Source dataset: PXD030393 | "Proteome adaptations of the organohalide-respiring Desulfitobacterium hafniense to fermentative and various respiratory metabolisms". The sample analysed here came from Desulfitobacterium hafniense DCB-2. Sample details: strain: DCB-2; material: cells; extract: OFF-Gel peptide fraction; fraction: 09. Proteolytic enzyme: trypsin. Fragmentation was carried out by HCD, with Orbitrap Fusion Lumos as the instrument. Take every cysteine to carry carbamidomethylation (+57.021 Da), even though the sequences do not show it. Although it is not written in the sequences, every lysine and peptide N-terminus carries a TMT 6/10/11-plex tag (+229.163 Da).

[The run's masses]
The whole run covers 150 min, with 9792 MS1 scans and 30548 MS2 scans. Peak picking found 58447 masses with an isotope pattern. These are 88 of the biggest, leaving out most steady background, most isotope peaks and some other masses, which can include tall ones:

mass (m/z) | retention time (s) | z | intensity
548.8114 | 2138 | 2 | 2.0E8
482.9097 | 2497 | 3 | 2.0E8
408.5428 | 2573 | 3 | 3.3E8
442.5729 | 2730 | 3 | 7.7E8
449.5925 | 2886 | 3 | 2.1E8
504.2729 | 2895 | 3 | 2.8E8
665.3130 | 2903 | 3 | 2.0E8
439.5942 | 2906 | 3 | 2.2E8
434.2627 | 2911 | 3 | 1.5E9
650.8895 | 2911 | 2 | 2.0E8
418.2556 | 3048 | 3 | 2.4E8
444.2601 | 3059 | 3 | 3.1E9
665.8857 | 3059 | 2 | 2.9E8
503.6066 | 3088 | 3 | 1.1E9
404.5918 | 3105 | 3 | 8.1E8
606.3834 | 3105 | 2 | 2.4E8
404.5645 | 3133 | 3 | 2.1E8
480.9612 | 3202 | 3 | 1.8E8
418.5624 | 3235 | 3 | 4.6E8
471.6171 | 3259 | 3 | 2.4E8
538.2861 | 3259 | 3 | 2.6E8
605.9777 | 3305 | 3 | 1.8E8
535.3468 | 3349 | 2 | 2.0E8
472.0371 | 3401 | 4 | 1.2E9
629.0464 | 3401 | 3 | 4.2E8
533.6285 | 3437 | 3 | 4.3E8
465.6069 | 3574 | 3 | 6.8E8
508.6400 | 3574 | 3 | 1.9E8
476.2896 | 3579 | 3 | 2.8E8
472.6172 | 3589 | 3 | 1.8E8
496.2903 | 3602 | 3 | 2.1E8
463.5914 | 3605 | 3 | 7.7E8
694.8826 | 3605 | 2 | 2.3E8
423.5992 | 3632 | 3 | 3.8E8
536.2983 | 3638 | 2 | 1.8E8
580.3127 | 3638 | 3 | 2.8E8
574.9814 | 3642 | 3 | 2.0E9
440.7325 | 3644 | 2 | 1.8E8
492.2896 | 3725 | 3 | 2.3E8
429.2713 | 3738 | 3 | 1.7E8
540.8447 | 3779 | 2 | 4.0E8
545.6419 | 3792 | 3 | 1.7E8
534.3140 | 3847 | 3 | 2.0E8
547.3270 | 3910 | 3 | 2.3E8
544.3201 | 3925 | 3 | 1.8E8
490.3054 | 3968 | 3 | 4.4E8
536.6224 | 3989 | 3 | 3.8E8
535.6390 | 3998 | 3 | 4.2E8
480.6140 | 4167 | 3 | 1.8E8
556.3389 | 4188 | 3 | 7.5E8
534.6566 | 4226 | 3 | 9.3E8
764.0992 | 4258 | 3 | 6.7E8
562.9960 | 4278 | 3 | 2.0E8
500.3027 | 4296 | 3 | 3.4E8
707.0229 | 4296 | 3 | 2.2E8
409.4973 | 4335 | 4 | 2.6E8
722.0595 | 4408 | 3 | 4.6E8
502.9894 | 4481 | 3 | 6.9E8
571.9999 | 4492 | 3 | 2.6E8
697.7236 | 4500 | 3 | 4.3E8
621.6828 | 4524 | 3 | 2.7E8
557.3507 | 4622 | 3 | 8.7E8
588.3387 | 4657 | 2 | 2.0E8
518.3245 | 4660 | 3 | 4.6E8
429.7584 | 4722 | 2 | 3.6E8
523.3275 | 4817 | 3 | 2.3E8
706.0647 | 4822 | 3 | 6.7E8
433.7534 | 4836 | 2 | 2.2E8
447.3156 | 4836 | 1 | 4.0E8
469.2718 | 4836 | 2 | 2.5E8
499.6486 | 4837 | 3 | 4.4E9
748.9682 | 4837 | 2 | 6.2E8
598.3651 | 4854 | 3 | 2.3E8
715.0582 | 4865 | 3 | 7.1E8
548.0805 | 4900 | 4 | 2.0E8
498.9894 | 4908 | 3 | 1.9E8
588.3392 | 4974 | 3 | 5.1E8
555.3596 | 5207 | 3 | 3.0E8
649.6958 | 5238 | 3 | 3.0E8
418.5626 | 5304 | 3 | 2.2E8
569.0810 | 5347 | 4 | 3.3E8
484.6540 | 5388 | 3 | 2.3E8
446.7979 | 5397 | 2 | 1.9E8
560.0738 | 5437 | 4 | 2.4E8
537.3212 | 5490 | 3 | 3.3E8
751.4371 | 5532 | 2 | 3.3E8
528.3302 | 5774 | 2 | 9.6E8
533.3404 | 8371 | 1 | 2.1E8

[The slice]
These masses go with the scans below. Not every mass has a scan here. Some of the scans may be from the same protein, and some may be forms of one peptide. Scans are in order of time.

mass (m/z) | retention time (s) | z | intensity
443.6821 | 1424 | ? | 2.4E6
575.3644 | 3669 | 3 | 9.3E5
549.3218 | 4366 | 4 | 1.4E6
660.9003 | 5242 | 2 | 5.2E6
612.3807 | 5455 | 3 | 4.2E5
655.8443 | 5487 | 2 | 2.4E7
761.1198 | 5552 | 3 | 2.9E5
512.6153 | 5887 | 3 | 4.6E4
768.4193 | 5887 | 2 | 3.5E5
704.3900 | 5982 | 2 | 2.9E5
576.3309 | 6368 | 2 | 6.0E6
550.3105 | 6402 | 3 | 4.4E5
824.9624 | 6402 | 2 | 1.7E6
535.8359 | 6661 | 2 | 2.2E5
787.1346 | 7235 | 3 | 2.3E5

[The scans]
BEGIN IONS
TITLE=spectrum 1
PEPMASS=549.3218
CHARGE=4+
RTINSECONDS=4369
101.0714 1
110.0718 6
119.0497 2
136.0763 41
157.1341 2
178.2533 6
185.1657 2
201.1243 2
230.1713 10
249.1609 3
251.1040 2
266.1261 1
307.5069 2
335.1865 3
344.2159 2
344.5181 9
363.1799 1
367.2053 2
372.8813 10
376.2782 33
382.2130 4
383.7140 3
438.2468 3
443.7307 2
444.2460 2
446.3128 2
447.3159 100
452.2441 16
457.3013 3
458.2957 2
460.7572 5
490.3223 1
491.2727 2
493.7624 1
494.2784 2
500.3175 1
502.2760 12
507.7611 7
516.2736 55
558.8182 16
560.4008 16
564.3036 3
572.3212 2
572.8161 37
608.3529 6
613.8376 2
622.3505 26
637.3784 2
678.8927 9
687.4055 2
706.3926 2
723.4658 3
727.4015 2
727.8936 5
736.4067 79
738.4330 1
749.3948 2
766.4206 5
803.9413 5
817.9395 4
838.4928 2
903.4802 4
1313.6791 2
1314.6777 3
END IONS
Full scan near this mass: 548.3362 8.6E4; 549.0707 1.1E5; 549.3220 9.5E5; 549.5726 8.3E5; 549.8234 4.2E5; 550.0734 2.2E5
Peak labels: 376.28: y(1) +K | 447.32: y(2) +A | 560.40: y(3) +I | 723.47: y(4) +Y | 838.49: y(5) +D | 344.22: b(1) +N | 500.32: b(2) +R | 637.38: b(3) +H | 766.42: b(4) +E | 383.71: b(4)^2+ | 903.48: b(5) +H | 452.24: b(5)^2+ | 516.27: b(6)^2+ +Q | 344.52: b(6)^3+ | 572.82: b(7)^2+ +I | 382.21: b(7)^3+ | 622.35: b(8)^2+ +V | 678.89: b(9)^2+ +L | 736.41: b(10)^2+ +D | 491.27: b(10)^3+ | 817.94: b(11)^2+ +Y | 749.39: b(4)-NH3 | 443.73: b(5)-NH3^2+ | 507.76: b(6)-NH3^2+ | 564.30: b(7)-NH3^2+ | 613.84: b(8)-NH3^2+ | 727.40: b(10)-H2O^2+ | 727.89: b(10)-NH3^2+ | 266.13: HQ internal | 101.07: Q immonium | 110.07: H immonium | 136.08: Y immonium | 230.17: whole tag
Assignment: NRHEHQIVLDYIAK
Posterior probability: 99%

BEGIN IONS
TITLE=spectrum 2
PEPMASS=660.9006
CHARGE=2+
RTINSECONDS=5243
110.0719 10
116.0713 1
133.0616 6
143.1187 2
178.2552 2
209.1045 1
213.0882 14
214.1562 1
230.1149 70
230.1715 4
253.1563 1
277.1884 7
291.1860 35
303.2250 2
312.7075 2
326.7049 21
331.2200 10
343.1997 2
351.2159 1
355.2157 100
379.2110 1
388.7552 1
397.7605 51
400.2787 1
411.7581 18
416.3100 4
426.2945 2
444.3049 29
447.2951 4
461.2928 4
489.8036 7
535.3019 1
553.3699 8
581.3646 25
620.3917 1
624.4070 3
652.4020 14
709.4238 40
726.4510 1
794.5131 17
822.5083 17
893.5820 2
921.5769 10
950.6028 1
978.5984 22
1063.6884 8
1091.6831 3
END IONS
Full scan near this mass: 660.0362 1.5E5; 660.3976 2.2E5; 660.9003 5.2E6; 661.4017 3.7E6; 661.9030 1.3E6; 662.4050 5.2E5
Peak labels: 133.06: y(1) +N | 230.11: y(2) +P | 343.20: y(3) +L | 331.22: b(1) +T | 444.30: b(2) +L | 581.36: b(3) +H | 652.40: b(4) +A | 709.42: b(5) +G | 355.22: b(5)^2+ | 822.51: b(6) +I | 411.76: b(6)^2+ | 921.58: b(7) +V | 461.29: b(7)^2+ | 978.60: b(8) +G | 489.80: b(8)^2+ | 1091.68: b(9) +L | 213.09: y(2)-NH3 | 426.29: b(2)-H2O | 303.23: a(1) | 416.31: a(2) | 553.37: a(3) | 624.41: a(4) | 794.51: a(6) | 893.58: a(7) | 950.60: a(8) | 1063.69: a(9) | 209.10: HA internal | 379.21: LHAG internal | 110.07: H immonium | 230.17: whole tag
Assignment: TLHAGIVGLPN
Posterior probability: 99%

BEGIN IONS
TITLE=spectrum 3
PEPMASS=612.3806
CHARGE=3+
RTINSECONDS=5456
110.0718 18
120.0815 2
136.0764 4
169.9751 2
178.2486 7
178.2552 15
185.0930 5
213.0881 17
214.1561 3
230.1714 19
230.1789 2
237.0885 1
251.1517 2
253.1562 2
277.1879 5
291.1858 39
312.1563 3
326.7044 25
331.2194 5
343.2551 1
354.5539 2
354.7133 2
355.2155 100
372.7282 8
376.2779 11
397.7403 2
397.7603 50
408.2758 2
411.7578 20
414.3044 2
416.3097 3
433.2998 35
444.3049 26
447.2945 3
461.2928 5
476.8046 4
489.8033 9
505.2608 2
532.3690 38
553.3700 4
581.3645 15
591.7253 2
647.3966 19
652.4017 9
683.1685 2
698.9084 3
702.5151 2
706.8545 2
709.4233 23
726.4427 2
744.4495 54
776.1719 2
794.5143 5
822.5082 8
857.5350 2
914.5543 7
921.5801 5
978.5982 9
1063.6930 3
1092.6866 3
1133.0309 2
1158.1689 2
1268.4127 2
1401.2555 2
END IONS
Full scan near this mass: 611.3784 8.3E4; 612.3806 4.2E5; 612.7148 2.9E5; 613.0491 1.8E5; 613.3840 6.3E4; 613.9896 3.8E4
Compared with scan 2, this peptide measures about 514.33 Da heavier. The peaks in common include that scan's b(5), b(5)^2+, b(6), b(6)^2+, b(7), b(7)^2+, b(8) and b(8)^2+. Moved by the same mass: that scan's y(1) to 647.40 (y(4) here), y(2) to 744.45 (y(5) here), y(3) to 857.54 (y(6) here).
Peak labels: 376.28: y(1) +K | 433.30: y(2) +G | 532.37: y(3) +V | 647.40: y(4) +N[+0.9840] | 744.45: y(5) +P | 372.73: y(5)^2+ | 857.54: y(6) +L | 914.55: y(7) +G | 331.22: b(1) +T | 444.30: b(2) +L | 581.36: b(3) +H | 291.19: b(3)^2+ | 652.40: b(4) +A | 326.70: b(4)^2+ | 709.42: b(5) +G | 355.22: b(5)^2+ | 822.51: b(6) +I | 411.76: b(6)^2+ | 921.58: b(7) +V | 461.29: b(7)^2+ | 978.60: b(8) +G | 489.80: b(8)^2+ | 416.31: a(2) | 553.37: a(3) | 794.51: a(6) | 185.09: PN[+0.9840]-CO internal | 213.09: PN[+0.9840] internal | 251.15: LH internal | 312.16: PN[+0.9840]V internal | 110.07: H immonium | 230.17: whole tag
Assignment: TLHAGIVGLPN[+0.9840]VGK
Posterior probability: 99%

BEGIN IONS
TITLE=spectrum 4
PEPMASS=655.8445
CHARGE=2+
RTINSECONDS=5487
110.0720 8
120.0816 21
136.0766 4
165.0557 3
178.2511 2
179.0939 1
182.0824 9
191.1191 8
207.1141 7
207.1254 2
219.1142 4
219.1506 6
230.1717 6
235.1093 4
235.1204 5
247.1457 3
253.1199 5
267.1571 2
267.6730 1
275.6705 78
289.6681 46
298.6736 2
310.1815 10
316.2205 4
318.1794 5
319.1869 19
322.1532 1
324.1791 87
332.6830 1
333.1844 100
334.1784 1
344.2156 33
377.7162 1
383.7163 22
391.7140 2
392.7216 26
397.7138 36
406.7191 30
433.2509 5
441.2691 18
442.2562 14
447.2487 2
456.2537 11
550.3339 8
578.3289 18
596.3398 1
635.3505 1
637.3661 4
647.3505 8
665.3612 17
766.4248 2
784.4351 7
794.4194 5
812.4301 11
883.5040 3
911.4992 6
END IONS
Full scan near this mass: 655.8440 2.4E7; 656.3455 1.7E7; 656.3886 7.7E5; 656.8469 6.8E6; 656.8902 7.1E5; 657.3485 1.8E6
Peak labels: 182.08: y(1) +Y | 253.12: y(2) +A | 344.22: b(1) +N | 441.27: b(2) +P | 578.33: b(3) +H | 665.36: b(4) +S | 333.18: b(4)^2+ | 812.43: b(5) +F | 406.72: b(5)^2+ | 911.50: b(6) +V | 456.25: b(6)^2+ | 235.11: y(2)-H2O | 647.35: b(4)-H2O | 324.18: b(4)-H2O^2+ | 794.42: b(5)-H2O | 397.71: b(5)-H2O^2+ | 447.25: b(6)-H2O^2+ | 316.22: a(1) | 550.33: a(3) | 637.37: a(4) | 784.44: a(5) | 883.50: a(6) | 191.12: FA-CO internal | 207.13: PH-CO internal | 219.11: FA internal | 219.15: FV-CO internal | 235.12: PH internal | 247.15: FV internal | 322.15: PHS internal | 334.18: SFV internal | 110.07: H immonium | 120.08: F immonium | 136.08: Y immonium | 230.17: whole tag
Assignment: NPHSFVFAY
Posterior probability: 99%

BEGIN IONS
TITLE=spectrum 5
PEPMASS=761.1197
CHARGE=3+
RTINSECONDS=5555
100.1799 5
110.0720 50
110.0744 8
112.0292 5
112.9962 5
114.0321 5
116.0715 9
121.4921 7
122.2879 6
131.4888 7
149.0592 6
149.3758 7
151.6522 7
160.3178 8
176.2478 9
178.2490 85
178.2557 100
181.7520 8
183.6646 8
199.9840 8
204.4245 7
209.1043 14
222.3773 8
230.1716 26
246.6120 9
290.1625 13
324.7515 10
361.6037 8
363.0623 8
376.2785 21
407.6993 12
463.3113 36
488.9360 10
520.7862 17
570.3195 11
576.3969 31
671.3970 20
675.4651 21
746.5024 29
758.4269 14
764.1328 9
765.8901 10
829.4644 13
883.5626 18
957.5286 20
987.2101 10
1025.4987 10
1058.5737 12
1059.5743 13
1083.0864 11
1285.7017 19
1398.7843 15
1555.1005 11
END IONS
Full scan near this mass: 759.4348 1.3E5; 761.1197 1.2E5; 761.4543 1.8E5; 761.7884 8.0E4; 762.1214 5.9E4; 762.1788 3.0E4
Peak labels: 376.28: y(1) +K | 463.31: y(2) +S | 576.40: y(3) +I | 675.47: y(4) +V | 746.50: y(5) +A | 883.56: y(6) +H | 671.40: b(4) | 758.43: b(5) +S | 829.46: b(6) +A | 957.53: b(7) +Q | 1058.57: b(8) +T | 1285.70: b(11) +VAG | 1398.78: b(12) +I | 110.07: H immonium | 230.17: whole tag | 1059.57: b(8) isotope
Assignment: LAEQSAQTVAGIHAVISK
Posterior probability: 99%

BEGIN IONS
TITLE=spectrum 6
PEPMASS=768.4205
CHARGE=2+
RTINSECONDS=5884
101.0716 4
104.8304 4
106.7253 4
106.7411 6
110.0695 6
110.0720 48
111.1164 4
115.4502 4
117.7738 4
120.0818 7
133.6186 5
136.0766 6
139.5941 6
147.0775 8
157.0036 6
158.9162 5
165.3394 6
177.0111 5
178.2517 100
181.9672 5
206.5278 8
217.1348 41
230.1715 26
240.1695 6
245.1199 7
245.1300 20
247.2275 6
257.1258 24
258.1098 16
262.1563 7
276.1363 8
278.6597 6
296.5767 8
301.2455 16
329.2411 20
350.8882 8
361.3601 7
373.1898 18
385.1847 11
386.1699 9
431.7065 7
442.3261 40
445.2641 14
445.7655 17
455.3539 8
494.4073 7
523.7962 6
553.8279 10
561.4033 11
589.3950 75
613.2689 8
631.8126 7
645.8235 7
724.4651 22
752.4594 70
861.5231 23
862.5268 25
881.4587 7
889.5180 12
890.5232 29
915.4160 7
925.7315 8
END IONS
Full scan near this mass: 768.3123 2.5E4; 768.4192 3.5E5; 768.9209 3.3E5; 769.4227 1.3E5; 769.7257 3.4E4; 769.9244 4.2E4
Peak labels: 147.08: y(1) +Q | 329.24: b(1) +V | 442.33: b(2) +L | 589.40: b(3) +F | 752.46: b(4) +Y | 889.52: b(5) +H | 445.26: b(5)^2+ | 257.13: y(2)-H2O | 258.11: y(2)-NH3 | 385.18: y(3)-H2O | 386.17: y(3)-NH3 | 301.25: a(1) | 561.40: a(3) | 724.47: a(4) | 861.52: a(5) | 373.19: PFQ internal | 101.07: Q immonium | 110.07: H immonium | 120.08: F immonium | 136.08: Y immonium | 230.17: whole tag | 862.53: a(5) isotope
Assignment: VLFYHPFQQQ
Posterior probability: 99%

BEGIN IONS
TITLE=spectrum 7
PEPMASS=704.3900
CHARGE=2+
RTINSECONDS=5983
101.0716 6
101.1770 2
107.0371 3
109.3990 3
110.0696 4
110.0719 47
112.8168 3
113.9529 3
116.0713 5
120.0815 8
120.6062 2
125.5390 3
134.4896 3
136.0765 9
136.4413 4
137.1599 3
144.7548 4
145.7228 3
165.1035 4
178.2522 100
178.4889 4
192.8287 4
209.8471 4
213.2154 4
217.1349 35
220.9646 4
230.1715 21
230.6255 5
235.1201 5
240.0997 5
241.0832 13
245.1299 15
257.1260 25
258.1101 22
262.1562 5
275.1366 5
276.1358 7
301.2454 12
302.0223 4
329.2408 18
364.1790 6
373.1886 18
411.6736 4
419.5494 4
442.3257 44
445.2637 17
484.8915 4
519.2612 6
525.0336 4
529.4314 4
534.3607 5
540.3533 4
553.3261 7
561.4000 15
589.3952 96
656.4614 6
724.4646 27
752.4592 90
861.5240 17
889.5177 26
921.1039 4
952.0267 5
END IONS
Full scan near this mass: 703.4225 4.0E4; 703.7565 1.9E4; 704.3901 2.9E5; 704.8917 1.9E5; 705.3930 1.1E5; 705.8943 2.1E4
Relative to scan 6, the neutral mass is about 128.06 Da lighter. Shared peaks include scan 6's b(1), b(2), b(3), b(4), b(5) and b(5)^2+.
Peak labels: 275.14: y(2) +QQ | 519.26: y(4) +PF | 329.24: b(1) +V | 442.33: b(2) +L | 589.40: b(3) +F | 752.46: b(4) +Y | 889.52: b(5) +H | 445.26: b(5)^2+ | 257.13: y(2)-H2O | 258.11: y(2)-NH3 | 301.25: a(1) | 561.40: a(3) | 724.46: a(4) | 861.52: a(5) | 217.13: PF-CO internal | 235.12: HP internal | 245.13: PF internal | 276.14: FQ internal | 373.19: PFQ internal | 101.07: Q immonium | 110.07: H immonium | 120.08: F immonium | 136.08: Y immonium | 230.17: whole tag
Assignment: VLFYHPFQQ
Posterior probability: 95%

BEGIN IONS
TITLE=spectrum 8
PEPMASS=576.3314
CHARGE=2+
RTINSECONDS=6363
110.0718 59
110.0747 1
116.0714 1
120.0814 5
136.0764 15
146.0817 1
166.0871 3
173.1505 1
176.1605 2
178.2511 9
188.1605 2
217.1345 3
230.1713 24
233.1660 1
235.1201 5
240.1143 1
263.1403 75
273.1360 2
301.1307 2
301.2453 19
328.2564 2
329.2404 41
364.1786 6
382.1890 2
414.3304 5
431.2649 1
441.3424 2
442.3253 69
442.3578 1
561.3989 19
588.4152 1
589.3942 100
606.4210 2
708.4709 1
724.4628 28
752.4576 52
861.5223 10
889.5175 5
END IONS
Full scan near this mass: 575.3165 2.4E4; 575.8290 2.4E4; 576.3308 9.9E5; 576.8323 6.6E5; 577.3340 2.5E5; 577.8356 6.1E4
Compared with scan 7, this peptide measures about 256.12 Da lighter. Shared peaks include scan 7's b(1), b(2), b(3), b(4) and b(5). Shifted by that mass: that scan's y(4) to 263.14 (y(2) here).
Peak labels: 166.09: y(1) +F | 263.14: y(2) +P | 329.24: b(1) +V | 442.33: b(2) +L | 589.39: b(3) +F | 752.46: b(4) +Y | 889.52: b(5) +H | 382.19: y(3)-H2O | 301.25: a(1) | 414.33: a(2) | 561.40: a(3) | 724.46: a(4) | 861.52: a(5) | 235.12: HP internal | 273.14: YH-CO internal | 301.13: YH internal | 110.07: H immonium | 120.08: F immonium | 136.08: Y immonium | 230.17: whole tag
Assignment: VLFYHPF
Posterior probability: 98%

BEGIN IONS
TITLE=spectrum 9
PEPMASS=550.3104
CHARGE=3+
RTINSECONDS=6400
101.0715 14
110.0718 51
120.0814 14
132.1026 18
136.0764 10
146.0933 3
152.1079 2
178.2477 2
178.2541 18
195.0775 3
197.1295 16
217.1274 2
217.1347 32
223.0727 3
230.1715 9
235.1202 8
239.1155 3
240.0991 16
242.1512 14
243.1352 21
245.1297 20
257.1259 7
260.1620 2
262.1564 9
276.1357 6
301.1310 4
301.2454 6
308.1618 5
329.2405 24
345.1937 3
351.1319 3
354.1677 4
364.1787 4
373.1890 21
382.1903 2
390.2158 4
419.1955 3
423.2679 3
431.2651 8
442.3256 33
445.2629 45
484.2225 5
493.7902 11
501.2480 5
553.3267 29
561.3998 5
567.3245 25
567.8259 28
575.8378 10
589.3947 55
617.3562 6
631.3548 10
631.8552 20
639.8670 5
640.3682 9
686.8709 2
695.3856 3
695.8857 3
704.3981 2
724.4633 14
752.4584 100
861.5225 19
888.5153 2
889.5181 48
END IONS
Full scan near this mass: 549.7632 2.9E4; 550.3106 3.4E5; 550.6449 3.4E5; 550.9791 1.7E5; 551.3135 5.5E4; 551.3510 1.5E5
Relative to scan 6, this peptide measures about 113.08 Da heavier. The peaks in common include scan 6's b(1), b(2), b(3), b(4), b(5) and b(5)^2+. Moved by the same mass: that scan's y(1) to 260.16 (y(2) here).
Peak labels: 132.10: y(1) +L | 260.16: y(2) +Q | 329.24: b(1) +V | 442.33: b(2) +L | 589.39: b(3) +F | 752.46: b(4) +Y | 889.52: b(5) +H | 445.26: b(5)^2+ | 493.79: b(6)^2+ +P | 567.32: b(7)^2+ +F | 631.35: b(8)^2+ +Q | 695.39: b(9)^2+ +Q | 242.15: y(2)-H2O | 243.14: y(2)-NH3 | 686.87: b(9)-NH3^2+ | 301.25: a(1) | 561.40: a(3) | 724.46: a(4) | 861.52: a(5) | 217.13: PF-CO internal | 235.12: HP internal | 245.13: PF internal | 257.13: QQ internal | 276.14: FQ internal | 301.13: YH internal | 373.19: PFQ internal | 382.19: HPF internal | 501.25: PFQQ internal | 101.07: Q immonium | 110.07: H immonium | 120.08: F immonium | 136.08: Y immonium | 230.17: whole tag | 567.83: b(7)^2+ isotope | 695.89: b(9)^2+ isotope
Assignment: VLFYHPFQQQL
Posterior probability: 99%

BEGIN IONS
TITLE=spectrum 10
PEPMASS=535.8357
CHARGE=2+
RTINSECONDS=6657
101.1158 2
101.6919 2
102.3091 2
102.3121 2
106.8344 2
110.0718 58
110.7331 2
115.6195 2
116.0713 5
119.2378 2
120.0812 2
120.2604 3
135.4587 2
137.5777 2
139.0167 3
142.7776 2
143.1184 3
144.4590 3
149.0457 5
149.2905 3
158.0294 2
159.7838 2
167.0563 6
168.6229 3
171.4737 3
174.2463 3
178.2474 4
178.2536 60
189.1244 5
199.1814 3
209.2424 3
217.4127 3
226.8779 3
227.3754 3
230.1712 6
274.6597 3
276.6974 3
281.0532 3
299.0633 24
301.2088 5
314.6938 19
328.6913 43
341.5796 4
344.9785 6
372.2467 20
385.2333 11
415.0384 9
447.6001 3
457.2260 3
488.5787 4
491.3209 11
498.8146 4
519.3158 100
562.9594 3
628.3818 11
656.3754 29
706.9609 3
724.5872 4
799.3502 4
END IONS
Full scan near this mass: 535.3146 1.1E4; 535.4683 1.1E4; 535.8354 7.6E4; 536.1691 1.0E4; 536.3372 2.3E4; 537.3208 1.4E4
Peak labels: 189.12: y(2) +GL | 301.21: b(1) +A | 372.25: b(2) +A | 519.32: b(3) +F | 656.38: b(4) +H | 328.69: b(4)^2+ | 385.23: b(5)^2+ +L | 491.32: a(3) | 628.38: a(4) | 110.07: H immonium | 120.08: F immonium | 230.17: whole tag
Assignment: AAFHLLGL
Posterior probability: 95%

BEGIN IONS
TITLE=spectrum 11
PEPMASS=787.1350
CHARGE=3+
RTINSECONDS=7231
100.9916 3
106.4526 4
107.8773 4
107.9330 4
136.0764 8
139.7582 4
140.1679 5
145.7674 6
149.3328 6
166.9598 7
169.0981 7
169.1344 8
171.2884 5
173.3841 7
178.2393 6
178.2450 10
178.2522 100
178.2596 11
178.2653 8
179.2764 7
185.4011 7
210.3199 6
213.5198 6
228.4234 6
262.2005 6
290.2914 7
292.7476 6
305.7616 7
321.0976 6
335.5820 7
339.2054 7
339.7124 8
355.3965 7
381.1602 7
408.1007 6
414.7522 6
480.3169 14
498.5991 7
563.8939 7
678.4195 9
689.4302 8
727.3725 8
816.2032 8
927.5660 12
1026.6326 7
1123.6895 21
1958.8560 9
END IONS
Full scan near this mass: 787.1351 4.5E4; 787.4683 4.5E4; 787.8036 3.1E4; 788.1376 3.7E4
Peak labels: 927.57: y(9) | 1026.63: y(10) +V | 1123.69: y(11) +P | 480.32: b(2) +LH | 678.42: b(4) +PT | 339.71: b(4)^2+ | 414.75: b(6)-H2O^2+ | 136.08: Y immonium
Assignment: LHPTPALGGYPVAEALAIIAR
Posterior probability: 90%

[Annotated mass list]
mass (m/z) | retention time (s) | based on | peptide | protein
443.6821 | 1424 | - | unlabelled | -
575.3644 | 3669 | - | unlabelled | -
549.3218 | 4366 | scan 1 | NRHEHQIVLDYIAK | isochorismate synthase (B8FTY7)
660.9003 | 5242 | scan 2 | TLHAGIVGLPN | ychF
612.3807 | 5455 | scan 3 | TLHAGIVGLPN[+0.9840]VGK | ychF
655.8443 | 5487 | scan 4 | NPHSFVFAY | isochorismate synthase (B8FTY7)
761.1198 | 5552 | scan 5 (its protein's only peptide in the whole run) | LAEQSAQTVAGIHAVISK | Methyl-accepting chemotaxis sensory transducer (B8FV44) (rests on one peptide)
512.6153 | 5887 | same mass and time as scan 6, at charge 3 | VLFYHPFQQQ | isochorismate synthase (B8FTY7)
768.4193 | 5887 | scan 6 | VLFYHPFQQQ | isochorismate synthase (B8FTY7)
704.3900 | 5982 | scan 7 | VLFYHPFQQ | isochorismate synthase (B8FTY7)
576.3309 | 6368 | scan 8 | VLFYHPF | isochorismate synthase (B8FTY7)
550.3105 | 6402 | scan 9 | VLFYHPFQQQL | isochorismate synthase (B8FTY7)
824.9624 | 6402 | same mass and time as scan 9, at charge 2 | VLFYHPFQQQL | isochorismate synthase (B8FTY7)
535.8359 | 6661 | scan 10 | AAFHLLGL | ychF
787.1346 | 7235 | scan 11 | LHPTPALGGYPVAEALAIIAR | isochorismate synthase (B8FTY7)

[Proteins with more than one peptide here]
- Scans 1, 4, 6, 7, 8, 9 and 11: 7 peptides of isochorismate synthase (Dhaf_0469, B8FTY7). These scans cover residues 26-36, 176-184, 237-250 and 296-316 of its 386 residues.
- Scans 2, 3 and 10: 3 peptides of Ribosome-binding ATPase YchF (ychF, B8G0J5). These scans cover residues 2-15 and 275-282 of its 366 residues.